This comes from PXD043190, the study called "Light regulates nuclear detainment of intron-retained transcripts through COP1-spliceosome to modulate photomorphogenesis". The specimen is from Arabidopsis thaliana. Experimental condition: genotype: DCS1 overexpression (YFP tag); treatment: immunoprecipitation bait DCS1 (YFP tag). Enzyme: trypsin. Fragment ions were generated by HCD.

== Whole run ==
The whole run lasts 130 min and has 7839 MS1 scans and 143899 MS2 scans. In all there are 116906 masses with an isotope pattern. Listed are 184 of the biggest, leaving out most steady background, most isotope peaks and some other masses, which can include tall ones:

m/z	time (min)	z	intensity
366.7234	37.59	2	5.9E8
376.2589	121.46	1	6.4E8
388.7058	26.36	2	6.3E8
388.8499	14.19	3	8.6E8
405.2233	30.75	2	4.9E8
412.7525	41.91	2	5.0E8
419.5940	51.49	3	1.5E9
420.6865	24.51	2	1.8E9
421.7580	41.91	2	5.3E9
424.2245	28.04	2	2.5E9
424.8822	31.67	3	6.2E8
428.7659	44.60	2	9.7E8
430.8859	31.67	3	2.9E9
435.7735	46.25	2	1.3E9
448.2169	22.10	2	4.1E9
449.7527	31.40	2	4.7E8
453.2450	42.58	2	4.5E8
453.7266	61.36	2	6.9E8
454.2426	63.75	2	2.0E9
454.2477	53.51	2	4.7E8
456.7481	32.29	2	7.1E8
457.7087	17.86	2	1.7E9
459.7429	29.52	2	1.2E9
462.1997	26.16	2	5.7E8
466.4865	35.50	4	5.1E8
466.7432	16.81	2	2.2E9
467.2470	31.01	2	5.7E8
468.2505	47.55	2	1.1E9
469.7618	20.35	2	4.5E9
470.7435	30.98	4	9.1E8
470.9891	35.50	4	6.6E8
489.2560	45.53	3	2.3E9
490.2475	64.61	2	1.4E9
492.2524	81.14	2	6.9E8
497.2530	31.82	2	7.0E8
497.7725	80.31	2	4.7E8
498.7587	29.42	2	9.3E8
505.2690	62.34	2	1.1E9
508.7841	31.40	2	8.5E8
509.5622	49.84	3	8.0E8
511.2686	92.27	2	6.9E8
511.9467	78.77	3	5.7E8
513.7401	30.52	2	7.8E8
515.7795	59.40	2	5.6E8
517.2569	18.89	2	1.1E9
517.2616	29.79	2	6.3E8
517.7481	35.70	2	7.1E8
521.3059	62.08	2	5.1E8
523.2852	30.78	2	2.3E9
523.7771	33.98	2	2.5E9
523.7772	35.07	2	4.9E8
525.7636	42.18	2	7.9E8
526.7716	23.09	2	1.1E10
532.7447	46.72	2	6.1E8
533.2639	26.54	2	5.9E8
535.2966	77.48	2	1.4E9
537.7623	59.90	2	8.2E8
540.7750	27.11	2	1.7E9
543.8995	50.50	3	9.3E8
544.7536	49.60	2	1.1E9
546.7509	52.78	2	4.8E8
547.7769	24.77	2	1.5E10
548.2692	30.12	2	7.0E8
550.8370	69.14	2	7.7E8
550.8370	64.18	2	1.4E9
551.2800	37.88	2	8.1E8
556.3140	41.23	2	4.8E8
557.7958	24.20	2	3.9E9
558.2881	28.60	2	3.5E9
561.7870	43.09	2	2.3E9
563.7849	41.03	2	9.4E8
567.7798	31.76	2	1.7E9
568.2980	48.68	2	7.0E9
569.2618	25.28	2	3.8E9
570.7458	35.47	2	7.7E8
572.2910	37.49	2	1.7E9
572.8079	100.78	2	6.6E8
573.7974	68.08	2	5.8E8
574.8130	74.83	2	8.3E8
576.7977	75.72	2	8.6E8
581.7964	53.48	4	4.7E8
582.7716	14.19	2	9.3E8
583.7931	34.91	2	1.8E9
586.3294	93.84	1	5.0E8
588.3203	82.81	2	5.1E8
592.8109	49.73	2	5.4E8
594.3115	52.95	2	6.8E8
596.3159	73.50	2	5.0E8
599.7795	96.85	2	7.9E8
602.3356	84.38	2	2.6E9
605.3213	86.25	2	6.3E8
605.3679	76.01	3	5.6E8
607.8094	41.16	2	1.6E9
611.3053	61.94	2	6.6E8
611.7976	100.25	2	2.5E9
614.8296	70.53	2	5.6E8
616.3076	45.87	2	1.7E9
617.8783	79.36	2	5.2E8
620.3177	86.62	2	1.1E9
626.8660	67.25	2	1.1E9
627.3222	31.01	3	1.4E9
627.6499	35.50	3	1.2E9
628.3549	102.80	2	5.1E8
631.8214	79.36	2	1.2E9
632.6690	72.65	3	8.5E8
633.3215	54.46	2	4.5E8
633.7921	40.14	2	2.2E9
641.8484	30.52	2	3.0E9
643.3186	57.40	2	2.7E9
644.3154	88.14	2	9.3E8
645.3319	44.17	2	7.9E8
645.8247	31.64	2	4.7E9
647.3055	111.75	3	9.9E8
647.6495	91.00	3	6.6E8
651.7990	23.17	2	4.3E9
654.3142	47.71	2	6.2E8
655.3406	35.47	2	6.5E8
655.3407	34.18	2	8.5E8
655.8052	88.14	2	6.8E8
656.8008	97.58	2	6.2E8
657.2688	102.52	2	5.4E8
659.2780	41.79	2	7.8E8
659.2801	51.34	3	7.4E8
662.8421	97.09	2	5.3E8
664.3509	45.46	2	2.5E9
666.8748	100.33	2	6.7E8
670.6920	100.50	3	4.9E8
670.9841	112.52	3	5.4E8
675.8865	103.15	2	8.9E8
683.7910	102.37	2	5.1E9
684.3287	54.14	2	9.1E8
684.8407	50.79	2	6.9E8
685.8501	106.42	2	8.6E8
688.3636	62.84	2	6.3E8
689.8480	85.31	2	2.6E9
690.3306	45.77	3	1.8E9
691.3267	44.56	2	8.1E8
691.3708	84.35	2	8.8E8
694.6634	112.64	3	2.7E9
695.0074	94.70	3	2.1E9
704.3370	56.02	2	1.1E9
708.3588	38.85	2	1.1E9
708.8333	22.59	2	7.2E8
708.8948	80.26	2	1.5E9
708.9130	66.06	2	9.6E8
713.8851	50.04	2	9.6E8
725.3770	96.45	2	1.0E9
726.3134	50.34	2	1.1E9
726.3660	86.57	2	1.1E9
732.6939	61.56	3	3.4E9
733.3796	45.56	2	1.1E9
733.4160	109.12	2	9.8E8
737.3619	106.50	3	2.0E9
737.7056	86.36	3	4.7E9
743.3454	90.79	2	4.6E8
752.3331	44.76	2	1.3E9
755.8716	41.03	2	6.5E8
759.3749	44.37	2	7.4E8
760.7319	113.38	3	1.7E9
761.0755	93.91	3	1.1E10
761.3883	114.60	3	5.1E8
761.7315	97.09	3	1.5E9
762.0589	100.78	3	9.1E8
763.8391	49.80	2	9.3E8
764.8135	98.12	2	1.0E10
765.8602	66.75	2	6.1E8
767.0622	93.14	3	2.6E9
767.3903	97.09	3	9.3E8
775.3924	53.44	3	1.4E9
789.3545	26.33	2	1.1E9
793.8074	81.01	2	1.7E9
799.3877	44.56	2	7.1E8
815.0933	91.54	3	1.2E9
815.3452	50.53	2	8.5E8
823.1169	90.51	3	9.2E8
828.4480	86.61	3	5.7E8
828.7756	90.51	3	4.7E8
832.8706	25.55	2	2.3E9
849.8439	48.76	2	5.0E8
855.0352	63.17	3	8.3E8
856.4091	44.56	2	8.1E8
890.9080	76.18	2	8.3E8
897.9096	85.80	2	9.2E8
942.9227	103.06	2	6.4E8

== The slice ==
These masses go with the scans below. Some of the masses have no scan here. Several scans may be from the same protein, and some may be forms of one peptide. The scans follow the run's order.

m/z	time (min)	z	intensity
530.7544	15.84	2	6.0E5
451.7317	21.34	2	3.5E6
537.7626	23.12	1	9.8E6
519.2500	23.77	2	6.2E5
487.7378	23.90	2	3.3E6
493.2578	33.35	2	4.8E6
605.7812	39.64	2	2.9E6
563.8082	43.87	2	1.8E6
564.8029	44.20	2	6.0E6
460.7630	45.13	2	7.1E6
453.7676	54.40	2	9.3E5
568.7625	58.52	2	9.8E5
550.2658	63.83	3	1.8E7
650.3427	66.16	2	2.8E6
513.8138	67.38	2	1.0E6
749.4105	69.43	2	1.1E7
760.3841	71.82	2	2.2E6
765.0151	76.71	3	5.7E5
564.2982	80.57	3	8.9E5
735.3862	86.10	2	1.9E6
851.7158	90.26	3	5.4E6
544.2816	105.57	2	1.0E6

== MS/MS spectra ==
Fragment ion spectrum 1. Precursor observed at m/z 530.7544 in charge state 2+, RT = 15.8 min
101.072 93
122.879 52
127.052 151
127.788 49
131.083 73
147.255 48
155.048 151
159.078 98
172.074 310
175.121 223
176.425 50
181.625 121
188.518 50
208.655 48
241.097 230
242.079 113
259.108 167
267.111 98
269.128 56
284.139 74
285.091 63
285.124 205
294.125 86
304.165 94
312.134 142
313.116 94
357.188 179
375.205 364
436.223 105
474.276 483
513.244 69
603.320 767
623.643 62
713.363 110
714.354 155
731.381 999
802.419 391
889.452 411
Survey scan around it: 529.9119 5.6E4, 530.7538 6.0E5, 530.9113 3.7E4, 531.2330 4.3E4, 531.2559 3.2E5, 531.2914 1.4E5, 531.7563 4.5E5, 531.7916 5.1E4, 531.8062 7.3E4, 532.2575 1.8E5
Candidates:
- GNSAQEVAER, confident, 99%
Protein: ATP phosphoribosyltransferase 1, chloroplastic (HISN1A, Q9S762)
Matched peaks:
101.072 93 imm. Q
122.879 52 ?
127.052 151 ?
127.788 49 ?
131.083 73 int. SA-CO
147.255 48 ?
155.048 151 b2-NH3
159.078 98 int. SA
172.074 310 b2
175.121 223 y1
176.425 50 ?
181.625 121 ?
188.518 50 ?
208.655 48 ?
241.097 230 b3-H2O
242.079 113 b3-NH3
259.108 167 b3
267.111 98 ?
269.128 56 ?
284.139 74 ?
285.091 63 ?
285.124 205 ?
294.125 86 ?
304.165 94 y2
312.134 142 b4-H2O
313.116 94 b4-NH3
357.188 179 ?
375.205 364 y3
436.223 105 y8-H2O++
474.276 483 y4
513.244 69 ?
603.320 767 y5
623.643 62 ?
713.363 110 y6-H2O
714.354 155 y6-NH3
731.381 999 y6
802.419 391 y7
889.452 411 y8

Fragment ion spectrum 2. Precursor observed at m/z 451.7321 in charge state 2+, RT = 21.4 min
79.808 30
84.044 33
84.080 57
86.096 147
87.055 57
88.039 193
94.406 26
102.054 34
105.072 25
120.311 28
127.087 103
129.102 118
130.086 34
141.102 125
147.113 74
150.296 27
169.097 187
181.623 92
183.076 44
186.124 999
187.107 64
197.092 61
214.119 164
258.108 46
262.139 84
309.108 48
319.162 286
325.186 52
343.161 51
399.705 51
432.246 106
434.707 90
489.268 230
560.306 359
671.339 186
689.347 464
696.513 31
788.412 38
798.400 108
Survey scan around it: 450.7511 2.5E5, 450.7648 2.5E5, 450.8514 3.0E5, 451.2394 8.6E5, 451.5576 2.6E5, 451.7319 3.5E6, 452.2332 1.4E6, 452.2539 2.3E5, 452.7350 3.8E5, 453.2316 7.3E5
Candidates:
- NVEAGLGDK, confident, 99%
Protein: Acetyl-coenzyme A synthetase, chloroplastic/glyoxysomal (ACS, B9DGD6)
Matched peaks:
79.808 30 ?
84.044 33 imm. E-H2O
84.080 57 imm. K-NH3
86.096 147 imm. L/I
87.055 57 a1
88.039 193 imm. D
94.406 26 ?
102.054 34 imm. E
105.072 25 ?
120.311 28 ?
127.087 103 ?
129.102 118 y1-H2O
130.086 34 y1-NH3
141.102 125 ?
147.113 74 y1
150.296 27 ?
169.097 187 ?
181.623 92 ?
183.076 44 ?
186.124 999 a2
187.107 64 ?
197.092 61 b2-NH3
214.119 164 b2
258.108 46 int. EAG
262.139 84 y2
309.108 48 ?
319.162 286 y3
325.186 52 ?
343.161 51 b3
399.705 51 ?
432.246 106 y4
434.707 90 ?
489.268 230 y5
560.306 359 y6
671.339 186 y7-H2O
689.347 464 y7
696.513 31 ?
788.412 38 y8
798.400 108 ?

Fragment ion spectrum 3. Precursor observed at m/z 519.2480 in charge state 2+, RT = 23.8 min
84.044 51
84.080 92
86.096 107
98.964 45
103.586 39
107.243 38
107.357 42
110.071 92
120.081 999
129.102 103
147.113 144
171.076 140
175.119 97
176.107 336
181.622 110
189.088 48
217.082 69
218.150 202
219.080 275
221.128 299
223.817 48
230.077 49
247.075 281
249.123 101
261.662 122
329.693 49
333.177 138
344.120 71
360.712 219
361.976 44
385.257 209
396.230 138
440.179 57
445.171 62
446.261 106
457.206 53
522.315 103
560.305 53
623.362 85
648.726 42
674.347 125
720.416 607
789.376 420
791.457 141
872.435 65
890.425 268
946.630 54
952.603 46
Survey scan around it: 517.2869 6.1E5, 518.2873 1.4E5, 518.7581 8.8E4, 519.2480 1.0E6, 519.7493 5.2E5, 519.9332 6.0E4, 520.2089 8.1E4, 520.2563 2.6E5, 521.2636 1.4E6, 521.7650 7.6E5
Candidates:
- FTDNNIDAK, confident, 99%
Protein: Cytochrome P450 71B34 (CYP71B34, Q9LIP6)
Matched peaks:
84.044 51 ?
84.080 92 imm. K-NH3
86.096 107 imm. L/I
98.964 45 ?
103.586 39 ?
107.243 38 ?
107.357 42 ?
110.071 92 ?
120.081 999 imm. F
129.102 103 y1-H2O
147.113 144 y1
171.076 140 ?
175.119 97 ?
176.107 336 ?
181.622 110 ?
189.088 48 int. TD-CO
217.082 69 int. TD
218.150 202 y2
219.080 275 ?
221.128 299 a2
223.817 48 ?
230.077 49 int. DN
247.075 281 ?
249.123 101 b2
261.662 122 ?
329.693 49 ?
333.177 138 y3
344.120 71 int. DNN
360.712 219 ?
361.976 44 ?
385.257 209 ?
396.230 138 ?
440.179 57 ?
445.171 62 int. TDNN
446.261 106 y4
457.206 53 int. DNNI
522.315 103 ?
560.305 53 y5
623.362 85 ?
648.726 42 ?
674.347 125 y6
720.416 607 ?
789.376 420 y7
791.457 141 ?
872.435 65 ?
890.425 268 y8
946.630 54 ?
952.603 46 ?

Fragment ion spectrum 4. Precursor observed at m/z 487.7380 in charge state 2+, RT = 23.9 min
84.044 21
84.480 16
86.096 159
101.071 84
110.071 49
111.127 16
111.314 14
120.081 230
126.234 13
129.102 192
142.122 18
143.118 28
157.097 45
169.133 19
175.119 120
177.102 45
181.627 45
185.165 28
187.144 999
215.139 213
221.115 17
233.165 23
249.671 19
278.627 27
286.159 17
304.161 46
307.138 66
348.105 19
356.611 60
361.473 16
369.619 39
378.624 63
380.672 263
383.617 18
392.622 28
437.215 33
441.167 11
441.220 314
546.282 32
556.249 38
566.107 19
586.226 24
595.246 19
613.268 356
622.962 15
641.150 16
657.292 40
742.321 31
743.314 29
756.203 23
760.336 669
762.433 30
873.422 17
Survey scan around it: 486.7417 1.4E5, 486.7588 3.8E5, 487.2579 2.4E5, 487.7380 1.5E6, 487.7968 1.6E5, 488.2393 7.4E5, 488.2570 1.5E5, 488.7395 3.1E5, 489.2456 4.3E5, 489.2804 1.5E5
Candidates:
- TLFGDHER, confident, 99%
Protein: Acetyl-coenzyme A synthetase, chloroplastic/glyoxysomal (ACS, B9DGD6)
Matched peaks:
84.044 21 imm. E-H2O
84.480 16 ?
86.096 159 imm. L/I
101.071 84 ?
110.071 49 imm. H
111.127 16 ?
111.314 14 ?
120.081 230 imm. F
126.234 13 ?
129.102 192 ?
142.122 18 ?
143.118 28 ?
157.097 45 ?
169.133 19 ?
175.119 120 y1
177.102 45 ?
181.627 45 ?
185.165 28 ?
187.144 999 a2
215.139 213 b2
221.115 17 ?
233.165 23 ?
249.671 19 ?
278.627 27 y4++
286.159 17 ?
304.161 46 y2
307.138 66 y5++
348.105 19 ?
356.611 60 ?
361.473 16 ?
369.619 39 ?
378.624 63 ?
380.672 263 y6++
383.617 18 ?
392.622 28 ?
437.215 33 y7++
441.167 11 ?
441.220 314 y3
546.282 32 ?
556.249 38 y4
566.107 19 ?
586.226 24 ?
595.246 19 ?
613.268 356 y5
622.962 15 ?
641.150 16 ?
657.292 40 ?
742.321 31 y6-H2O
743.314 29 y6-NH3
756.203 23 ?
760.336 669 y6
762.433 30 ?
873.422 17 y7

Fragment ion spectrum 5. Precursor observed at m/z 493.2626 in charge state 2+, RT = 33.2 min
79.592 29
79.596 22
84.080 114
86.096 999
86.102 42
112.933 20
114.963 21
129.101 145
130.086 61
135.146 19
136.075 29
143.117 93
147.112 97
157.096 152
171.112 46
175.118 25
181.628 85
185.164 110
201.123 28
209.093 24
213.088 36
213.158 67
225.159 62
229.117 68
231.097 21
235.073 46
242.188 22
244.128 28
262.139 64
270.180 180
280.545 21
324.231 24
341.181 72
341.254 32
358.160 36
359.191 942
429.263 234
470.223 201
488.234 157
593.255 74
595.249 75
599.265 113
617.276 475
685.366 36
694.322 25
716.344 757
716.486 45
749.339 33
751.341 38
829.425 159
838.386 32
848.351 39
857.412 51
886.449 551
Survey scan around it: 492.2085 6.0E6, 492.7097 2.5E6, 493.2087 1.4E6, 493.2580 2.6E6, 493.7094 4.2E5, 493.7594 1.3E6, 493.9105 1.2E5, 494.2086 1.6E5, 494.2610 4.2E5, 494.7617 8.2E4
Candidates:
- VGIVEEPDK, confident, 99%
Protein: Bifunctional monothiol glutaredoxin-S16, chloroplastic (GRXS16, Q8H7F6)
Matched peaks:
79.592 29 ?
79.596 22 ?
84.080 114 imm. K-NH3
86.096 999 imm. L/I
86.102 42 ?
112.933 20 ?
114.963 21 ?
129.101 145 a2
130.086 61 y1-NH3
135.146 19 ?
136.075 29 ?
143.117 93 int. GI-CO
147.112 97 y1
157.096 152 b2
171.112 46 int. GI
175.118 25 ?
181.628 85 ?
185.164 110 int. IV-CO
201.123 28 int. VE-CO
209.093 24 ?
213.088 36 int. PD
213.158 67 int. IV
225.159 62 ?
229.117 68 int. VE
231.097 21 ?
235.073 46 ?
242.188 22 a3
244.128 28 y2-H2O
262.139 64 y2
270.180 180 b3
280.545 21 ?
324.231 24 ?
341.181 72 y3-H2O
341.254 32 ?
358.160 36 int. VEE
359.191 942 y3
429.263 234 ?
470.223 201 y4-H2O
488.234 157 y4
593.255 74 ?
595.249 75 ?
599.265 113 y5-H2O
617.276 475 y5
685.366 36 ?
694.322 25 ?
716.344 757 y6
716.486 45 ?
749.339 33 ?
751.341 38 ?
829.425 159 y7
838.386 32 ?
848.351 39 ?
857.412 51 ?
886.449 551 y8

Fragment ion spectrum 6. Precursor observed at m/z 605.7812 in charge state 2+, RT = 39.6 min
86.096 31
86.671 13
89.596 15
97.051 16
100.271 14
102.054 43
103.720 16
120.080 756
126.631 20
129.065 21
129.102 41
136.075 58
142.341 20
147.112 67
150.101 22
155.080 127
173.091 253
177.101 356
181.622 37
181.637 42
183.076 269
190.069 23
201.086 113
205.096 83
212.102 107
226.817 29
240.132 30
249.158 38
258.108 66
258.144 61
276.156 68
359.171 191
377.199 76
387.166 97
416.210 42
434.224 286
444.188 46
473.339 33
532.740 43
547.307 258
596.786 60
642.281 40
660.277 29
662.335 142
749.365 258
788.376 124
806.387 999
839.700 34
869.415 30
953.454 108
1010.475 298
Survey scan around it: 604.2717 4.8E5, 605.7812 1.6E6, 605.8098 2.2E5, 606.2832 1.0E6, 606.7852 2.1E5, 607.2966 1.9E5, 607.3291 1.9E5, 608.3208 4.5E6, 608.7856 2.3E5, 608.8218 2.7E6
Candidates:
- EAGFGSDIGTEK, confident, 99%
Protein: Formate--tetrahydrofolate ligase (THFS, Q9SPK5)
Matched peaks:
86.096 31 imm. L/I
86.671 13 ?
89.596 15 ?
97.051 16 ?
100.271 14 ?
102.054 43 a1
103.720 16 ?
120.080 756 imm. F
126.631 20 ?
129.065 21 int. AG
129.102 41 y1-H2O
136.075 58 ?
142.341 20 ?
147.112 67 y1
150.101 22 ?
155.080 127 ?
173.091 253 a2
177.101 356 int. GF-CO
181.622 37 ?
181.637 42 ?
183.076 269 b2-H2O
190.069 23 ?
201.086 113 b2
205.096 83 int. GF
212.102 107 ?
226.817 29 ?
240.132 30 ?
249.158 38 ?
258.108 66 b3
258.144 61 y2-H2O
276.156 68 y2
359.171 191 ?
377.199 76 y3
387.166 97 b4-H2O
416.210 42 y4-H2O
434.224 286 y4
444.188 46 b5-H2O
473.339 33 ?
532.740 43 ?
547.307 258 y5
596.786 60 ?
642.281 40 ?
660.277 29 ?
662.335 142 y6
749.365 258 y7
788.376 124 y8-H2O
806.387 999 y8
839.700 34 ?
869.415 30 ?
953.454 108 y9
1010.475 298 y10

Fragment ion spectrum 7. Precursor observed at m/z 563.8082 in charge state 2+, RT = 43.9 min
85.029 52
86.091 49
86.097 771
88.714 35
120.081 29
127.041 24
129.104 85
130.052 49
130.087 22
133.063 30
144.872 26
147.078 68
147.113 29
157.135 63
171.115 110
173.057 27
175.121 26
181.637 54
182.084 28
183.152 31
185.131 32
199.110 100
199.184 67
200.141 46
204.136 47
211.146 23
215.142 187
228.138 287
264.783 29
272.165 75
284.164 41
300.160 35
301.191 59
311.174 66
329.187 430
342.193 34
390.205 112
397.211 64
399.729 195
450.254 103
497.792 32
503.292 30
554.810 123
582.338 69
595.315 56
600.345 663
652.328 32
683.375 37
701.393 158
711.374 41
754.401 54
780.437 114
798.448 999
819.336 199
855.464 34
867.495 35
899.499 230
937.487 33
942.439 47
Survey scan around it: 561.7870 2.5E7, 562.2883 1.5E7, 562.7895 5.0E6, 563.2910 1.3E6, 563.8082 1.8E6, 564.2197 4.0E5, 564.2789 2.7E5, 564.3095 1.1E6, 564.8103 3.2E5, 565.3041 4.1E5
Candidates:
- GGITPTPLGEGK, confident, 99%
Protein: Formate--tetrahydrofolate ligase (THFS, Q9SPK5)
Matched peaks:
85.029 52 ?
86.091 49 ?
86.097 771 imm. L/I
88.714 35 ?
120.081 29 ?
127.041 24 ?
129.104 85 y1-H2O
130.052 49 ?
130.087 22 y1-NH3
133.063 30 ?
144.872 26 ?
147.078 68 ?
147.113 29 y1
157.135 63 ?
171.115 110 int. GI
173.057 27 ?
175.121 26 ?
181.637 54 ?
182.084 28 ?
183.152 31 int. PL-CO
185.131 32 ?
199.110 100 int. TP
199.184 67 ?
200.141 46 a3
204.136 47 y2
211.146 23 int. PL
215.142 187 int. IT
228.138 287 b3
264.783 29 ?
272.165 75 int. GIT
284.164 41 ?
300.160 35 int. TPT
301.191 59 a4
311.174 66 b4-H2O
329.187 430 b4
342.193 34 y7-H2O++
390.205 112 y4
397.211 64 int. TPTP
399.729 195 y8++
450.254 103 y9++
497.792 32 y10-H2O++
503.292 30 y5
554.810 123 prec-H2O++
582.338 69 y6-H2O
595.315 56 int. PTPLGE
600.345 663 y6
652.328 32 ?
683.375 37 ?
701.393 158 y7
711.374 41 ?
754.401 54 ?
780.437 114 y8-H2O
798.448 999 y8
819.336 199 ?
855.464 34 ?
867.495 35 ?
899.499 230 y9
937.487 33 ?
942.439 47 ?

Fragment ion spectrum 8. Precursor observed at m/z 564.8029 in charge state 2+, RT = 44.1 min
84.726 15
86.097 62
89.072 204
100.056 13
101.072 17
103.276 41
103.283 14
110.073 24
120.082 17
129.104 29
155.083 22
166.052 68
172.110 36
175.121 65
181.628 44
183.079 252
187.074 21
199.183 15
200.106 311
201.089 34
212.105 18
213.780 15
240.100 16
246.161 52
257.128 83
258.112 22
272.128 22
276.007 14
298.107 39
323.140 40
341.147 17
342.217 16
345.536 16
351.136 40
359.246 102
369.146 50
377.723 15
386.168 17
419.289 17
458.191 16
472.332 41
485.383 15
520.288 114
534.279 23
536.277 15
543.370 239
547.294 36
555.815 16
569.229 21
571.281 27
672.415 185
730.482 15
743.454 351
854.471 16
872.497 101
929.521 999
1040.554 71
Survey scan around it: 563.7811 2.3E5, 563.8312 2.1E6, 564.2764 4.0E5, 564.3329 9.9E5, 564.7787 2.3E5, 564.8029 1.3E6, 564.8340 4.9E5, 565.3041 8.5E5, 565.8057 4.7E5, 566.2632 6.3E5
Candidates:
- AQGEAEAILAR, confident, 99%
Protein: hypothetical protein (AT9943_LOCUS16861, A0A7G2F177)
Matched peaks:
84.726 15 ?
86.097 62 imm. L/I
89.072 204 ?
100.056 13 ?
101.072 17 imm. Q
103.276 41 ?
103.283 14 ?
110.073 24 ?
120.082 17 ?
129.104 29 ?
155.083 22 ?
166.052 68 ?
172.110 36 a2
175.121 65 y1
181.628 44 ?
183.079 252 b2-NH3
187.074 21 int. GE
199.183 15 ?
200.106 311 b2
201.089 34 int. EA
212.105 18 ?
213.780 15 ?
240.100 16 b3-NH3
246.161 52 y2
257.128 83 b3
258.112 22 int. GEA
272.128 22 int. AEA
276.007 14 ?
298.107 39 ?
323.140 40 ?
341.147 17 ?
342.217 16 y3-NH3
345.536 16 ?
351.136 40 ?
359.246 102 y3
369.146 50 b4-NH3
377.723 15 ?
386.168 17 ?
419.289 17 ?
458.191 16 ?
472.332 41 y4
485.383 15 ?
520.288 114 y10-H2O++
534.279 23 ?
536.277 15 ?
543.370 239 y5
547.294 36 ?
555.815 16 ?
569.229 21 b6-NH3
571.281 27 ?
672.415 185 y6
730.482 15 ?
743.454 351 y7
854.471 16 ?
872.497 101 y8
929.521 999 y9
1040.554 71 y10-NH3

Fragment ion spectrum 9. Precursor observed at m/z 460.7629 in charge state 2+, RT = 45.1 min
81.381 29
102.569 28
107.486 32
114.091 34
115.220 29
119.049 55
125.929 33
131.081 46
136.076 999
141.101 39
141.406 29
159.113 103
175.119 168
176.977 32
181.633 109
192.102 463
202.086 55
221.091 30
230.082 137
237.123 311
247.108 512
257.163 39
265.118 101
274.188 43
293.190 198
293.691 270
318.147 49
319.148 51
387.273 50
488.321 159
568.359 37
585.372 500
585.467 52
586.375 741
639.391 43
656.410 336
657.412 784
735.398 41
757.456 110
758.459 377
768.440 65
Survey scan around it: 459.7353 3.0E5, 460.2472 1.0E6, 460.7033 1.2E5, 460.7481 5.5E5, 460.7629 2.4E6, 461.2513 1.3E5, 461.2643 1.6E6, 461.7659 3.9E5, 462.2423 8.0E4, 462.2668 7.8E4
Candidates:
- YTAPTLVR, confident, 99%
Protein: Acetyl-coenzyme A synthetase, chloroplastic/glyoxysomal (ACS, B9DGD6)
Matched peaks:
81.381 29 ?
102.569 28 ?
107.486 32 ?
114.091 34 ?
115.220 29 ?
119.049 55 ?
125.929 33 ?
131.081 46 ?
136.076 999 imm. Y
141.101 39 ?
141.406 29 ?
159.113 103 ?
175.119 168 y1
176.977 32 ?
181.633 109 ?
192.102 463 ?
202.086 55 ?
221.091 30 ?
230.082 137 ?
237.123 311 a2
247.108 512 b2-H2O
257.163 39 y2-NH3
265.118 101 b2
274.188 43 y2
293.190 198 y5++
293.691 270 ?
318.147 49 b3-H2O
319.148 51 ?
387.273 50 y3
488.321 159 y4
568.359 37 ?
585.372 500 y5
585.467 52 ?
586.375 741 ?
639.391 43 ?
656.410 336 y6
657.412 784 ?
735.398 41 ?
757.456 110 y7
758.459 377 ?
768.440 65 ?

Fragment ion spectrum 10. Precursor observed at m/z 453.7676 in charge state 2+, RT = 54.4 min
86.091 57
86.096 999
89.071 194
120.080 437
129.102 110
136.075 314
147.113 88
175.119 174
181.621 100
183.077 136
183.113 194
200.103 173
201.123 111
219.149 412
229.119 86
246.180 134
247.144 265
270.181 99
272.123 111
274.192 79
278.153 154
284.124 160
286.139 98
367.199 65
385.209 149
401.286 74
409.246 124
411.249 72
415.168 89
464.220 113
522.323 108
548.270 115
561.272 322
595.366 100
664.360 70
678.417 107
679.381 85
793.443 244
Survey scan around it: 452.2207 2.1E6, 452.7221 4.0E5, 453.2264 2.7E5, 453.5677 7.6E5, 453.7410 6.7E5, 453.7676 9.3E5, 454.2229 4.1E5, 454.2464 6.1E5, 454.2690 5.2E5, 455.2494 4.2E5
Candidates:
- IDGVLYVK, confident, 98%
Protein: hypothetical protein (AT9943_LOCUS16861, A0A7G2F177)
Matched peaks:
86.091 57 ?
86.096 999 imm. L/I
89.071 194 ?
120.080 437 ?
129.102 110 y1-H2O
136.075 314 imm. Y
147.113 88 y1
175.119 174 ?
181.621 100 ?
183.077 136 ?
183.113 194 ?
200.103 173 ?
201.123 111 a2
219.149 412 ?
229.119 86 b2
246.180 134 y2
247.144 265 ?
270.181 99 int. GVL
272.123 111 int. DGV
274.192 79 ?
278.153 154 ?
284.124 160 ?
286.139 98 b3
367.199 65 b4-H2O
385.209 149 b4
401.286 74 ?
409.246 124 y3
411.249 72 ?
415.168 89 ?
464.220 113 ?
522.323 108 y4
548.270 115 ?
561.272 322 ?
595.366 100 ?
664.360 70 ?
678.417 107 y6
679.381 85 ?
793.443 244 y7

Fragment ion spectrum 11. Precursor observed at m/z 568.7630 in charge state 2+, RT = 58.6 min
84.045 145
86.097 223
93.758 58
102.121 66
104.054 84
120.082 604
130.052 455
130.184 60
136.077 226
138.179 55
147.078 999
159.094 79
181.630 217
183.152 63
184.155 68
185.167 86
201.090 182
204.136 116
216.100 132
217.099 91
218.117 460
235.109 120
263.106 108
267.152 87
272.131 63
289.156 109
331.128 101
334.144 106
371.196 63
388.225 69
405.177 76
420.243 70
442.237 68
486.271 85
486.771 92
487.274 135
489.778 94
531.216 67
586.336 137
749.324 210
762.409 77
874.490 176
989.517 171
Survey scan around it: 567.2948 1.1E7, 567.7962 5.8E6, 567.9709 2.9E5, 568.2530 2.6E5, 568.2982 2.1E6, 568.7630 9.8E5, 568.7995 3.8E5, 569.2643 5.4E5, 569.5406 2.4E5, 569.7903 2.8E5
Candidates:
- SQDFAAEVAAQ, confident, 99%
Protein: Polyprotein of EF-Ts, chloroplastic (PETs, Q9SZD6)
Matched peaks:
84.045 145 imm. E-H2O
86.097 223 ?
93.758 58 ?
102.121 66 ?
104.054 84 ?
120.082 604 imm. F
130.052 455 y1-NH3
130.184 60 ?
136.077 226 ?
138.179 55 ?
147.078 999 y1
159.094 79 ?
181.630 217 ?
183.152 63 ?
184.155 68 ?
185.167 86 ?
201.090 182 y2-NH3
204.136 116 ?
216.100 132 b2
217.099 91 ?
218.117 460 y2
235.109 120 ?
263.106 108 int. DF
267.152 87 ?
272.131 63 y3-NH3
289.156 109 y3
331.128 101 b3
334.144 106 int. DFA
371.196 63 y4-NH3
388.225 69 y4
405.177 76 ?
420.243 70 ?
442.237 68 ?
486.271 85 ?
486.771 92 ?
487.274 135 ?
489.778 94 ?
531.216 67 b5-H2O
586.336 137 ?
749.324 210 b7
762.409 77 ?
874.490 176 ?
989.517 171 ?

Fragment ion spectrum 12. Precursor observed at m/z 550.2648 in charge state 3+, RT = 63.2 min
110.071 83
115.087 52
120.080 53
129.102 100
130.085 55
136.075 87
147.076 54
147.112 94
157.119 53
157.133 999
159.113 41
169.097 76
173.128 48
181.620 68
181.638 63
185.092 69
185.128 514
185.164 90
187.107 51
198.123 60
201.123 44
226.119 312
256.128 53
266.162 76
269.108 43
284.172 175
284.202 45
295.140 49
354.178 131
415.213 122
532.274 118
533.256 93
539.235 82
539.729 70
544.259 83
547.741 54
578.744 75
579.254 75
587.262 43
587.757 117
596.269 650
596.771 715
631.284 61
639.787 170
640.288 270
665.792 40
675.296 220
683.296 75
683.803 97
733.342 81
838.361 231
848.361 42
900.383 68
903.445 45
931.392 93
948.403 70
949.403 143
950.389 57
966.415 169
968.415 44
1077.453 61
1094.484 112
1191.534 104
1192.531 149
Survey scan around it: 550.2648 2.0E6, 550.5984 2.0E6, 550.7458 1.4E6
Candidates:
- ALVSSPQQYMEMHK, confident, 99%
Protein: Acetyl-coenzyme A synthetase, chloroplastic/glyoxysomal (ACS, B9DGD6)
Matched peaks:
110.071 83 imm. H
115.087 52 ?
120.080 53 ?
129.102 100 y1-H2O
130.085 55 y1-NH3
136.075 87 imm. Y
147.076 54 ?
147.112 94 y1
157.119 53 ?
157.133 999 a2
159.113 41 int. VS-CO
169.097 76 int. VS-H2O
173.128 48 ?
181.620 68 ?
181.638 63 ?
185.092 69 int. SP
185.128 514 b2
185.164 90 ?
187.107 51 int. VS
198.123 60 int. PQ-CO
201.123 44 ?
226.119 312 int. PQ
256.128 53 ?
266.162 76 y2-H2O
269.108 43 int. MH
284.172 175 y2
284.202 45 b3
295.140 49 ?
354.178 131 int. PQQ
415.213 122 y3
532.274 118 ?
533.256 93 ?
539.235 82 y8-NH3++
539.729 70 ?
544.259 83 y4
547.741 54 y8++
578.744 75 ?
579.254 75 ?
587.262 43 y9-H2O++
587.757 117 y9-NH3++
596.269 650 y9++
596.771 715 y9++ 13C
631.284 61 ?
639.787 170 y10++
640.288 270 ?
665.792 40 ?
675.296 220 y5
683.296 75 y11++
683.803 97 y11++ 13C
733.342 81 ?
838.361 231 y6
848.361 42 ?
900.383 68 ?
903.445 45 ?
931.392 93 ?
948.403 70 y7-H2O
949.403 143 y7-NH3
950.389 57 ?
966.415 169 y7
968.415 44 ?
1077.453 61 y8-NH3
1094.484 112 y8
1191.534 104 y9
1192.531 149 y9 13C

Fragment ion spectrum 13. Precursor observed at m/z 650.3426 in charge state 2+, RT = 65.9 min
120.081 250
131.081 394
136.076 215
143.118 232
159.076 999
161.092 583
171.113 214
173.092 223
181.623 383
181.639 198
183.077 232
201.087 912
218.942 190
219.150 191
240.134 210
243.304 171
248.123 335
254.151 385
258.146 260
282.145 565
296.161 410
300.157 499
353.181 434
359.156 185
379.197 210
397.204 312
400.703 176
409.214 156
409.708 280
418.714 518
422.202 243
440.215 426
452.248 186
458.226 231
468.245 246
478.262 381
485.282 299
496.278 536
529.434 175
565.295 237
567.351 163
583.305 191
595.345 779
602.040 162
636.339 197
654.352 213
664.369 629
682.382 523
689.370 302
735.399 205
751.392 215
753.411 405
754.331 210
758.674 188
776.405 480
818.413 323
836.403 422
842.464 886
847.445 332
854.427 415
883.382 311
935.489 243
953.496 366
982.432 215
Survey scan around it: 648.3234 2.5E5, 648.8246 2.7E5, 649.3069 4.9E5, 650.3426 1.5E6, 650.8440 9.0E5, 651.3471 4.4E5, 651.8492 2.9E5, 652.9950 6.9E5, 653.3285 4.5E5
Candidates:
- EAVASPPTTVVSAA, confident, 99%
Protein: Polyprotein of EF-Ts, chloroplastic (PETs, Q9SZD6)
Matched peaks:
120.081 250 ?
131.081 394 ?
136.076 215 ?
143.118 232 ?
159.076 999 ?
161.092 583 y2
171.113 214 ?
173.092 223 a2
181.623 383 ?
181.639 198 ?
183.077 232 b2-H2O
201.087 912 b2
218.942 190 ?
219.150 191 ?
240.134 210 int. VAS-H2O
243.304 171 ?
248.123 335 y3
254.151 385 ?
258.146 260 int. VAS
282.145 565 b3-H2O
296.161 410 int. PPT
300.157 499 b3
353.181 434 b4-H2O
359.156 185 ?
379.197 210 ?
397.204 312 ?
400.703 176 ?
409.214 156 ?
409.708 280 ?
418.714 518 ?
422.202 243 ?
440.215 426 b5-H2O
452.248 186 ?
458.226 231 b5
468.245 246 ?
478.262 381 ?
485.282 299 ?
496.278 536 int. PPTTV
529.434 175 ?
565.295 237 ?
567.351 163 ?
583.305 191 ?
595.345 779 int. PPTTVV
602.040 162 ?
636.339 197 ?
654.352 213 ?
664.369 629 ?
682.382 523 ?
689.370 302 ?
735.399 205 ?
751.392 215 ?
753.411 405 ?
754.331 210 ?
758.674 188 ?
776.405 480 ?
818.413 323 ?
836.403 422 ?
842.464 886 y9
847.445 332 ?
854.427 415 b9
883.382 311 ?
935.489 243 b10-H2O
953.496 366 b10
982.432 215 ?

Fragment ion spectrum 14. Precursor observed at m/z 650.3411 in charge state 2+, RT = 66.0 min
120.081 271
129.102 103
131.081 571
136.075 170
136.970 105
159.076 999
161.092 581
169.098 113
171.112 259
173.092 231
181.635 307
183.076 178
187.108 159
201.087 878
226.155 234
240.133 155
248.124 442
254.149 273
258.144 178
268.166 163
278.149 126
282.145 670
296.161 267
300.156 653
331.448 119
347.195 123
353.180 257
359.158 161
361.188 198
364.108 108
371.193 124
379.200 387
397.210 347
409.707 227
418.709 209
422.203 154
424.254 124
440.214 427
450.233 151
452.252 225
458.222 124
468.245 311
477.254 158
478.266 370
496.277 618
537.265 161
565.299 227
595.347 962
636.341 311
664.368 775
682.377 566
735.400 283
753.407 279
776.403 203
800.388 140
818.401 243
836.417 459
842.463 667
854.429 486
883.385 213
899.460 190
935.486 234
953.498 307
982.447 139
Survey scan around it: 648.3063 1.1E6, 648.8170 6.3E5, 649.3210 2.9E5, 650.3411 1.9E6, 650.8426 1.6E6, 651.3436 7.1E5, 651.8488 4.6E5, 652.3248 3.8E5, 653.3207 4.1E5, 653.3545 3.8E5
The same precursor as scan 13 and at about the same time. The peaks in common include scan 13's b2, b3, b5, b9, b10, y2, y3 and y9.
Candidates:
- EAVASPPTTVVSAA, confident, 99%
Protein: Polyprotein of EF-Ts, chloroplastic (PETs, Q9SZD6)
Matched peaks:
120.081 271 ?
129.102 103 ?
131.081 571 ?
136.075 170 ?
136.970 105 ?
159.076 999 ?
161.092 581 y2
169.098 113 ?
171.112 259 ?
173.092 231 a2
181.635 307 ?
183.076 178 b2-H2O
187.108 159 ?
201.087 878 b2
226.155 234 ?
240.133 155 int. VAS-H2O
248.124 442 y3
254.149 273 ?
258.144 178 int. VAS
268.166 163 ?
278.149 126 int. PPT-H2O
282.145 670 b3-H2O
296.161 267 int. PPT
300.156 653 b3
331.448 119 ?
347.195 123 y4
353.180 257 b4-H2O
359.158 161 ?
361.188 198 ?
364.108 108 ?
371.193 124 b4
379.200 387 ?
397.210 347 int. PPTT
409.707 227 ?
418.709 209 ?
422.203 154 ?
424.254 124 ?
440.214 427 b5-H2O
450.233 151 ?
452.252 225 ?
458.222 124 b5
468.245 311 ?
477.254 158 ?
478.266 370 ?
496.277 618 int. PPTTV
537.265 161 b6-H2O
565.299 227 ?
595.347 962 int. PPTTVV
636.341 311 ?
664.368 775 ?
682.377 566 ?
735.400 283 ?
753.407 279 ?
776.403 203 ?
800.388 140 ?
818.401 243 ?
836.417 459 b9-H2O
842.463 667 y9
854.429 486 b9
883.385 213 ?
899.460 190 ?
935.486 234 b10-H2O
953.498 307 b10
982.447 139 ?

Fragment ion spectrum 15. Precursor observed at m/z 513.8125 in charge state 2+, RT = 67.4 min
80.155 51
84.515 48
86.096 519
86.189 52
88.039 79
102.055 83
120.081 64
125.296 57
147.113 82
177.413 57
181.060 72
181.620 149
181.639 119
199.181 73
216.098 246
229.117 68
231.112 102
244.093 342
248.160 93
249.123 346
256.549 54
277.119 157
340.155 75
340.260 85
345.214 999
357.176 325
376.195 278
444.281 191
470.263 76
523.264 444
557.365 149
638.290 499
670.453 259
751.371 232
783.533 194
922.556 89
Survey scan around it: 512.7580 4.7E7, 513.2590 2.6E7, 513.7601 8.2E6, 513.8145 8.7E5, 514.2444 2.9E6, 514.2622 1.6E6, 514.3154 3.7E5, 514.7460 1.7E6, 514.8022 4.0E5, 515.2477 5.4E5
Candidates:
- NELILVPTK, confident, 99%
Protein: Cytochrome P450 71B34 (CYP71B34, Q9LIP6)
Matched peaks:
80.155 51 ?
84.515 48 ?
86.096 519 imm. L/I
86.189 52 ?
88.039 79 ?
102.055 83 imm. E
120.081 64 ?
125.296 57 ?
147.113 82 y1
177.413 57 ?
181.060 72 ?
181.620 149 ?
181.639 119 ?
199.181 73 ?
216.098 246 a2
229.117 68 ?
231.112 102 ?
244.093 342 b2
248.160 93 y2
249.123 346 ?
256.549 54 ?
277.119 157 ?
340.155 75 ?
340.260 85 int. LIL
345.214 999 y3
357.176 325 b3
376.195 278 ?
444.281 191 y4
470.263 76 b4
523.264 444 ?
557.365 149 y5
638.290 499 ?
670.453 259 y6
751.371 232 ?
783.533 194 y7
922.556 89 ?

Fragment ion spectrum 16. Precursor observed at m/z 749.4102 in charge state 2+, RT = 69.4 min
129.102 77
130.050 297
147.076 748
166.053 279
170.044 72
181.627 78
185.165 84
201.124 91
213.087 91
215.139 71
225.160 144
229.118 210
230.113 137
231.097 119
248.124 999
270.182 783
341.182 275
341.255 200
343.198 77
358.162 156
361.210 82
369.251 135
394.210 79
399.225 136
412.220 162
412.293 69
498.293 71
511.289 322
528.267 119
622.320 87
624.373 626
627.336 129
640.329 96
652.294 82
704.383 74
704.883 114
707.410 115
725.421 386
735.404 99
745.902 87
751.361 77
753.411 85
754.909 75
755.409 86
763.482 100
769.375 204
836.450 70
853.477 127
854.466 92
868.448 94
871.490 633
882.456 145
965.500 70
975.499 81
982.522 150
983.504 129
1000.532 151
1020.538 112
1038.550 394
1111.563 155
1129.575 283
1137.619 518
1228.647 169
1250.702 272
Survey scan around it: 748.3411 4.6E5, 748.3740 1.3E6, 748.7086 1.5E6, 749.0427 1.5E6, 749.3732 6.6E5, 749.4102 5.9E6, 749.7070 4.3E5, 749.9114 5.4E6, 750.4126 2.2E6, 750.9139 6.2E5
Against scan 5, the neutral mass is about 512.30 Da heavier. Shared peaks include that scan's b3. Shifted by that mass: that scan's y3 to 871.490 (y8 here), y4 to 1000.532 (y9 here), y5 to 1129.575 (y10 here), y6 to 1228.647 (y11 here).
Candidates:
- VGIVEEPDKAVLTQ, confident, 99%
Protein: Bifunctional monothiol glutaredoxin-S16, chloroplastic (GRXS16, Q8H7F6)
Matched peaks:
129.102 77 a2
130.050 297 y1-NH3
147.076 748 y1
166.053 279 ?
170.044 72 ?
181.627 78 ?
185.165 84 ?
201.124 91 int. VE-CO
213.087 91 int. PD
215.139 71 int. LT
225.160 144 ?
229.118 210 int. VE
230.113 137 y2-H2O
231.097 119 y2-NH3
248.124 999 y2
270.182 783 b3
341.182 275 int. PDK
341.255 200 a4
343.198 77 y3-H2O
358.162 156 int. VEE
361.210 82 y3
369.251 135 b4
394.210 79 ?
399.225 136 int. GIVE
412.220 162 int. PDKA
412.293 69 int. KAVL
498.293 71 b5
511.289 322 int. PDKAV
528.267 119 ?
622.320 87 ?
624.373 626 int. PDKAVL
627.336 129 b6
640.329 96 ?
652.294 82 ?
704.383 74 ?
704.883 114 ?
707.410 115 ?
725.421 386 ?
735.404 99 ?
745.902 87 ?
751.361 77 ?
753.411 85 ?
754.909 75 ?
755.409 86 ?
763.482 100 ?
769.375 204 ?
836.450 70 ?
853.477 127 y8-H2O
854.466 92 y8-NH3
868.448 94 ?
871.490 633 y8
882.456 145 ?
965.500 70 ?
975.499 81 ?
982.522 150 y9-H2O
983.504 129 y9-NH3
1000.532 151 y9
1020.538 112 b10-H2O
1038.550 394 b10
1111.563 155 y10-H2O
1129.575 283 y10
1137.619 518 b11
1228.647 169 y11
1250.702 272 b12

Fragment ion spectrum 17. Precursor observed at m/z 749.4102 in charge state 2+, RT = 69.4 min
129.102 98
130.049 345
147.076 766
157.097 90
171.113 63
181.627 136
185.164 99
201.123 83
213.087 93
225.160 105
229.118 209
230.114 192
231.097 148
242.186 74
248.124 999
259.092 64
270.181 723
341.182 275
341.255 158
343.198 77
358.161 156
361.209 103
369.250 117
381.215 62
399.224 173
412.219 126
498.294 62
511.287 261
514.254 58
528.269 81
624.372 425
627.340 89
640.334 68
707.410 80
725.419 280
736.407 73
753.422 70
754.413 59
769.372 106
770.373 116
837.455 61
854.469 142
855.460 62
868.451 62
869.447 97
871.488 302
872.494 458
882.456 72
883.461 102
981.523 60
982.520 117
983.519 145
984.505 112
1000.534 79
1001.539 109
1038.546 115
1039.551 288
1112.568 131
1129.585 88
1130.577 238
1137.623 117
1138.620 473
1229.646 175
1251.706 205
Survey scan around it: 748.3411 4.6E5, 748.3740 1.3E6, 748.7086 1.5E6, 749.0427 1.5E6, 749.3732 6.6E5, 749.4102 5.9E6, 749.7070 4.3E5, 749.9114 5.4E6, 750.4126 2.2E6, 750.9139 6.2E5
Same precursor as scan 16 and at about the same time. The peaks in common include scan 16's b10, b11, y1, y2, y3, y8, y9 and y10.
Candidates:
- VGIVEEPDKAVLTQ, confident, 99%
Protein: Bifunctional monothiol glutaredoxin-S16, chloroplastic (GRXS16, Q8H7F6)
Matched peaks:
129.102 98 a2
130.049 345 y1-NH3
147.076 766 y1
157.097 90 b2
171.113 63 int. GI
181.627 136 ?
185.164 99 ?
201.123 83 int. VE-CO
213.087 93 int. PD
225.160 105 ?
229.118 209 int. VE
230.114 192 y2-H2O
231.097 148 y2-NH3
242.186 74 a3
248.124 999 y2
259.092 64 int. EE
270.181 723 b3
341.182 275 int. PDK
341.255 158 a4
343.198 77 y3-H2O
358.161 156 int. VEE
361.209 103 y3
369.250 117 b4
381.215 62 ?
399.224 173 int. GIVE
412.219 126 int. PDKA
498.294 62 b5
511.287 261 int. PDKAV
514.254 58 ?
528.269 81 ?
624.372 425 int. PDKAVL
627.340 89 b6
640.334 68 ?
707.410 80 ?
725.419 280 ?
736.407 73 ?
753.422 70 ?
754.413 59 ?
769.372 106 ?
770.373 116 ?
837.455 61 ?
854.469 142 y8-NH3
855.460 62 ?
868.451 62 ?
869.447 97 ?
871.488 302 y8
872.494 458 ?
882.456 72 ?
883.461 102 ?
981.523 60 ?
982.520 117 y9-H2O
983.519 145 y9-NH3
984.505 112 ?
1000.534 79 y9
1001.539 109 ?
1038.546 115 b10
1039.551 288 ?
1112.568 131 ?
1129.585 88 y10
1130.577 238 ?
1137.623 117 b11
1138.620 473 ?
1229.646 175 ?
1251.706 205 ?

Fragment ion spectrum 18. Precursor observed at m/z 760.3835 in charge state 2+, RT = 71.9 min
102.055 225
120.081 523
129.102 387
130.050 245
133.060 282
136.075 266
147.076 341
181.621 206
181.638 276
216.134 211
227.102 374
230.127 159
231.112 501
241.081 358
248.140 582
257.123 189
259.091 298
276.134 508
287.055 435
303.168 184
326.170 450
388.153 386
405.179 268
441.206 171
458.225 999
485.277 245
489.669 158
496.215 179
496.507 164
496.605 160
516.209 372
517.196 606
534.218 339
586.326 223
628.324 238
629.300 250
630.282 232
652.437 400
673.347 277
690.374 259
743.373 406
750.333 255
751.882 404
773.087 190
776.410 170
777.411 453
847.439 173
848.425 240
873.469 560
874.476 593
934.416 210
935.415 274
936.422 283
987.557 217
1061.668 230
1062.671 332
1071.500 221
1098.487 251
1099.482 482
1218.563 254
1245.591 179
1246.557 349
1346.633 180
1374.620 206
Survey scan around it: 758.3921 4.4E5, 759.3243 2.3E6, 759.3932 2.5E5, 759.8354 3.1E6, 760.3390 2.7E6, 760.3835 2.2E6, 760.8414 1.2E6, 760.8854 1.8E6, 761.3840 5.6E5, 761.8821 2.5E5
Candidates:
- QFEEILSSKPEVN, confident, 99%
Protein: Dienelactone hydrolase domain-containing protein (At3g23600, A0A654FBX6)
Matched peaks:
102.055 225 imm. E
120.081 523 imm. F
129.102 387 ?
130.050 245 ?
133.060 282 y1
136.075 266 ?
147.076 341 ?
181.621 206 ?
181.638 276 ?
216.134 211 ?
227.102 374 ?
230.127 159 ?
231.112 501 ?
241.081 358 ?
248.140 582 a2
257.123 189 ?
259.091 298 ?
276.134 508 b2
287.055 435 ?
303.168 184 int. SSK
326.170 450 int. PEV
388.153 386 b3-NH3
405.179 268 b3
441.206 171 y4-NH3
458.225 999 y4
485.277 245 ?
489.669 158 ?
496.215 179 ?
496.507 164 ?
496.605 160 ?
516.209 372 b4-H2O
517.196 606 b4-NH3
534.218 339 b4
586.326 223 y5
628.324 238 ?
629.300 250 b5-H2O
630.282 232 b5-NH3
652.437 400 ?
673.347 277 y6
690.374 259 ?
743.373 406 b6-NH3
750.333 255 ?
751.882 404 prec-NH3++
773.087 190 ?
776.410 170 ?
777.411 453 ?
847.439 173 ?
848.425 240 ?
873.469 560 y8
874.476 593 y8 13C
934.416 210 ?
935.415 274 ?
936.422 283 ?
987.557 217 ?
1061.668 230 ?
1062.671 332 ?
1071.500 221 ?
1098.487 251 ?
1099.482 482 ?
1218.563 254 ?
1245.591 179 ?
1246.557 349 ?
1346.633 180 ?
1374.620 206 ?

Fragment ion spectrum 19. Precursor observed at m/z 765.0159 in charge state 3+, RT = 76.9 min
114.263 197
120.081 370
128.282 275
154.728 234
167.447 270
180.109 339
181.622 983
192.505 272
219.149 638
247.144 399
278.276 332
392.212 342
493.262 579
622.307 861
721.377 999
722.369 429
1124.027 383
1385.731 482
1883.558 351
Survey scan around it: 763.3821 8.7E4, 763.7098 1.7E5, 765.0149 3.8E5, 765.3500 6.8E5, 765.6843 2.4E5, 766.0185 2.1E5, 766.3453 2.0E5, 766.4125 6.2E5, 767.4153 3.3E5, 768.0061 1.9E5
Candidates:
- VFTYDNTASETDEVVETSTGK, fairly confident, 90%
Protein: Zinc finger CCCH domain-containing protein 33 (ZFN1, Q8GXX7)
Matched peaks:
114.263 197 ?
120.081 370 imm. F
128.282 275 ?
154.728 234 ?
167.447 270 ?
180.109 339 ?
181.622 983 ?
192.505 272 ?
219.149 638 a2
247.144 399 b2
278.276 332 ?
392.212 342 y4
493.262 579 y5
622.307 861 y6
721.377 999 y7
722.369 429 ?
1124.027 383 ?
1385.731 482 ?
1883.558 351 ?

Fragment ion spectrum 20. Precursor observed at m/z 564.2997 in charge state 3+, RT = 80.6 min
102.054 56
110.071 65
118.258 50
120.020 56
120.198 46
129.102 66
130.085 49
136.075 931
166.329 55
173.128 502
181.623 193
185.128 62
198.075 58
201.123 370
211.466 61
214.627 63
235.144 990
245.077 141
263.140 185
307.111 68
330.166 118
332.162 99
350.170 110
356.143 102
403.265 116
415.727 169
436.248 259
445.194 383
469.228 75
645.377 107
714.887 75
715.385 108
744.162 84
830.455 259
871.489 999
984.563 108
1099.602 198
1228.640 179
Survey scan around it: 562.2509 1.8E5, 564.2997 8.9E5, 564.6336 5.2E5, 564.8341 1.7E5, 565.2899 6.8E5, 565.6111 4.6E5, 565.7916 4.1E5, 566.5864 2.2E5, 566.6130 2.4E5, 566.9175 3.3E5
Candidates:
- YVSIEDIPEEIKQK, confident, 99%
Protein: Polyprotein of EF-Ts, chloroplastic (PETs, Q9SZD6)
Matched peaks:
102.054 56 imm. E
110.071 65 ?
118.258 50 ?
120.020 56 ?
120.198 46 ?
129.102 66 y1-H2O
130.085 49 y1-NH3
136.075 931 imm. Y
166.329 55 ?
173.128 502 int. SI-CO
181.623 193 ?
185.128 62 ?
198.075 58 ?
201.123 370 int. SI
211.466 61 ?
214.627 63 ?
235.144 990 a2
245.077 141 int. ED
263.140 185 b2
307.111 68 ?
330.166 118 int. SIE
332.162 99 b3-H2O
350.170 110 b3
356.143 102 int. PEE
403.265 116 y3
415.727 169 ?
436.248 259 y7++
445.194 383 int. SIED
469.228 75 int. IPEE
645.377 107 ?
714.887 75 y12++
715.385 108 y12++ 13C
744.162 84 ?
830.455 259 ?
871.489 999 y7
984.563 108 y8
1099.602 198 y9
1228.640 179 y10

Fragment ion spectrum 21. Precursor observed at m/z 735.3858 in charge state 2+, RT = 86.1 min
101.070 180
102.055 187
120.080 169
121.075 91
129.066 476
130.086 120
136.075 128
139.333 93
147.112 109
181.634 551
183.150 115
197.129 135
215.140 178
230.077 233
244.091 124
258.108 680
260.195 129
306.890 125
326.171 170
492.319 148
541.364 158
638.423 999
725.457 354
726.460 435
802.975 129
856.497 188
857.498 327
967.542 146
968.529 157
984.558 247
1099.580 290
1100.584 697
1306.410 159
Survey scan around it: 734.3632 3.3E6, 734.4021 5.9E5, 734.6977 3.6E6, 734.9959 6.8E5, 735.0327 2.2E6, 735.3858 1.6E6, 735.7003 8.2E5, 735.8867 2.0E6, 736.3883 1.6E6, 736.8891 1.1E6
Candidates:
- GAEIDQMSPPALLK, confident, 99%
Protein: Dienelactone hydrolase domain-containing protein (At3g23600, A0A654FBX6)
Matched peaks:
101.070 180 a2
102.055 187 imm. E
120.080 169 ?
121.075 91 ?
129.066 476 b2
130.086 120 y1-NH3
136.075 128 ?
139.333 93 ?
147.112 109 y1
181.634 551 ?
183.150 115 ?
197.129 135 ?
215.140 178 ?
230.077 233 ?
244.091 124 int. DQ
258.108 680 b3
260.195 129 y2
306.890 125 ?
326.171 170 ?
492.319 148 int. PPALL
541.364 158 y5
638.423 999 y6
725.457 354 y7
726.460 435 ?
802.975 129 ?
856.497 188 y8
857.498 327 ?
967.542 146 y9-NH3
968.529 157 ?
984.558 247 y9
1099.580 290 y10
1100.584 697 ?
1306.410 159 ?

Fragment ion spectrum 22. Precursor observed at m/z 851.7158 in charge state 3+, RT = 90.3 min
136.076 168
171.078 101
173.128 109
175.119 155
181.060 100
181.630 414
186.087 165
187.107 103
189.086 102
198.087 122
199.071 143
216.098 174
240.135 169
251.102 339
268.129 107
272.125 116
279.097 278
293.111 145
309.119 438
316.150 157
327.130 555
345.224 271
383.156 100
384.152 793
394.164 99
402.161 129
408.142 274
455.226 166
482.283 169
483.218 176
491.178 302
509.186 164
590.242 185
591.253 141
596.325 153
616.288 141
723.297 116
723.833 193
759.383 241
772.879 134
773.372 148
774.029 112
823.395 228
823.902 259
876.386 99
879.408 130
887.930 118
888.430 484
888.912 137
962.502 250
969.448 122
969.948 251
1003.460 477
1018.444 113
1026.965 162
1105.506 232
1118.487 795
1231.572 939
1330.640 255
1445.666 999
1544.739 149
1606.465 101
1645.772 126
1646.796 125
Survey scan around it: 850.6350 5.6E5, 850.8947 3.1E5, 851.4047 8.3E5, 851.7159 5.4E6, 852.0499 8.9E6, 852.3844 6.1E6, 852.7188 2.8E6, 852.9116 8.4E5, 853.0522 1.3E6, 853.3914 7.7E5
Candidates:
- ESQGVDYETVDVLDDEYNHGLR, confident, 99%
Protein: Bifunctional monothiol glutaredoxin-S16, chloroplastic (GRXS16, Q8H7F6)
Matched peaks:
136.076 168 imm. Y
171.078 101 ?
173.128 109 ?
175.119 155 y1
181.060 100 ?
181.630 414 ?
186.087 165 int. QG
187.107 103 ?
189.086 102 a2
198.087 122 int. SQ-H2O
199.071 143 b2-H2O
216.098 174 int. SQ
240.135 169 ?
251.102 339 int. DY-CO
268.129 107 ?
272.125 116 int. GVD
279.097 278 int. DY
293.111 145 int. YE
309.119 438 ?
316.150 157 int. TVD
327.130 555 b3-H2O
345.224 271 y3
383.156 100 ?
384.152 793 b4-H2O
394.164 99 int. YET
402.161 129 b4
408.142 274 int. DYE
455.226 166 ?
482.283 169 y4
483.218 176 b5-H2O
491.178 302 ?
509.186 164 int. DYET
590.242 185 ?
591.253 141 ?
596.325 153 y5
616.288 141 y10++
723.297 116 ?
723.833 193 ?
759.383 241 y6
772.879 134 y13++
773.372 148 ?
774.029 112 ?
823.395 228 y14++
823.902 259 y14++ 13C
876.386 99 ?
879.408 130 y15-NH3++
887.930 118 ?
888.430 484 y7
888.912 137 ?
962.502 250 ?
969.448 122 y16++
969.948 251 y16++ 13C
1003.460 477 y8
1018.444 113 y17-NH3++
1026.965 162 y17++
1105.506 232 ?
1118.487 795 y9
1231.572 939 y10
1330.640 255 y11
1445.666 999 y12
1544.739 149 y13
1606.465 101 ?
1645.772 126 y14
1646.796 125 ?

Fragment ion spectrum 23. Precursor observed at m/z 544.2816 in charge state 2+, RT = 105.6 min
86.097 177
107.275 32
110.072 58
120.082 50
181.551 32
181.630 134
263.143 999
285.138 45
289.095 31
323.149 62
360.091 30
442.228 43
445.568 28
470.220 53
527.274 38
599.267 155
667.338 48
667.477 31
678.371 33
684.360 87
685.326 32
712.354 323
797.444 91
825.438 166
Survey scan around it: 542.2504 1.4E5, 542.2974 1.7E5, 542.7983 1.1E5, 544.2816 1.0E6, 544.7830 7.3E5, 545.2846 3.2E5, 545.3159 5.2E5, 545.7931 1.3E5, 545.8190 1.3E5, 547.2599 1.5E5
Candidates:
- GQHFELLPF, confident, 99%
Protein: Cytochrome P450 71B34 (CYP71B34, Q9LIP6) (or a close relative)
Matched peaks:
86.097 177 imm. L/I
107.275 32 ?
110.072 58 imm. H
120.082 50 imm. F
181.551 32 ?
181.630 134 ?
263.143 999 y2
285.138 45 int. HF
289.095 31 ?
323.149 62 b3
360.091 30 ?
442.228 43 a4
445.568 28 ?
470.220 53 b4
527.274 38 ?
599.267 155 b5
667.338 48 ?
667.477 31 ?
678.371 33 ?
684.360 87 a6
685.326 32 ?
712.354 323 b6
797.444 91 a7
825.438 166 b7

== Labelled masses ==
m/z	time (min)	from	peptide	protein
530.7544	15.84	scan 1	GNSAQEVAER	HISN1A
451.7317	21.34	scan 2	NVEAGLGDK	ACS
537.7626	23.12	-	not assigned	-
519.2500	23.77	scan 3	FTDNNIDAK	CYP71B34
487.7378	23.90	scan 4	TLFGDHER	ACS
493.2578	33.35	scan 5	VGIVEEPDK	GRXS16
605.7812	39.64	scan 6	EAGFGSDIGTEK	THFS
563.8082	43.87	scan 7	GGITPTPLGEGK	THFS
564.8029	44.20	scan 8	AQGEAEAILAR	hypothetical protein (A0A7G2F177)
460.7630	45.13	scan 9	YTAPTLVR	ACS
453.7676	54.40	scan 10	IDGVLYVK	hypothetical protein (A0A7G2F177)
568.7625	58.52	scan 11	SQDFAAEVAAQ	PETs
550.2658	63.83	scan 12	ALVSSPQQYMEMHK	ACS
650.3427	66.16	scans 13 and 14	EAVASPPTTVVSAA	PETs
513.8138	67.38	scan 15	NELILVPTK	CYP71B34
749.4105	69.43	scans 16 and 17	VGIVEEPDKAVLTQ	GRXS16
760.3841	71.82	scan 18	QFEEILSSKPEVN	Dienelactone hydrolase domain-containing protein (A0A654FBX6)
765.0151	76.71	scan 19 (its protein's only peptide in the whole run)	VFTYDNTASETDEVVETSTGK	ZFN1 (rests on one peptide)
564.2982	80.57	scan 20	YVSIEDIPEEIKQK	PETs
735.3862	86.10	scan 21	GAEIDQMSPPALLK	Dienelactone hydrolase domain-containing protein (A0A654FBX6)
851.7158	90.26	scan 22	ESQGVDYETVDVLDDEYNHGLR	GRXS16
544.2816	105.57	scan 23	GQHFELLPF	CYP71B34 (or a close relative)

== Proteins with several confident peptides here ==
- Scans 2, 4, 9 and 12: 4 peptides of Acetyl-coenzyme A synthetase, chloroplastic/glyoxysomal (ACS, B9DGD6). These scans cover residues 102-115, 174-182, 451-458 and 572-579 of its 743 residues.
- Scans 3, 15 and 23: 3 peptides of Cytochrome P450 71B34 (CYP71B34, Q9LIP6). These scans cover residues 416-433 and 488-496 of its 500 residues. 1 of the peptides could also come from a close relative.
- Scans 5, 16, 17 and 22: 3 peptides of Bifunctional monothiol glutaredoxin-S16, chloroplastic (GRXS16, Q8H7F6). These scans cover residues 128-141 and 230-251 of its 293 residues.
- Scans 6 and 7: 2 peptides of Formate--tetrahydrofolate ligase (THFS, Q9SPK5). These scans cover residues 73-84 and 367-378 of its 634 residues.
- Scans 8 and 10: 2 peptides of hypothetical protein (AT9943_LOCUS16861, A0A7G2F177). These scans cover residues 126-133 and 265-275 of its 589 residues.
- Scans 11, 13, 14 and 20: 3 peptides of Polyprotein of EF-Ts, chloroplastic (PETs, Q9SZD6). These scans cover residues 719-729, 747-760 and 862-875 of its 953 residues.
- Scans 18 and 21: 2 peptides of Dienelactone hydrolase domain-containing protein (At3g23600, A0A654FBX6). These scans cover residues 169-195 of its 239 residues.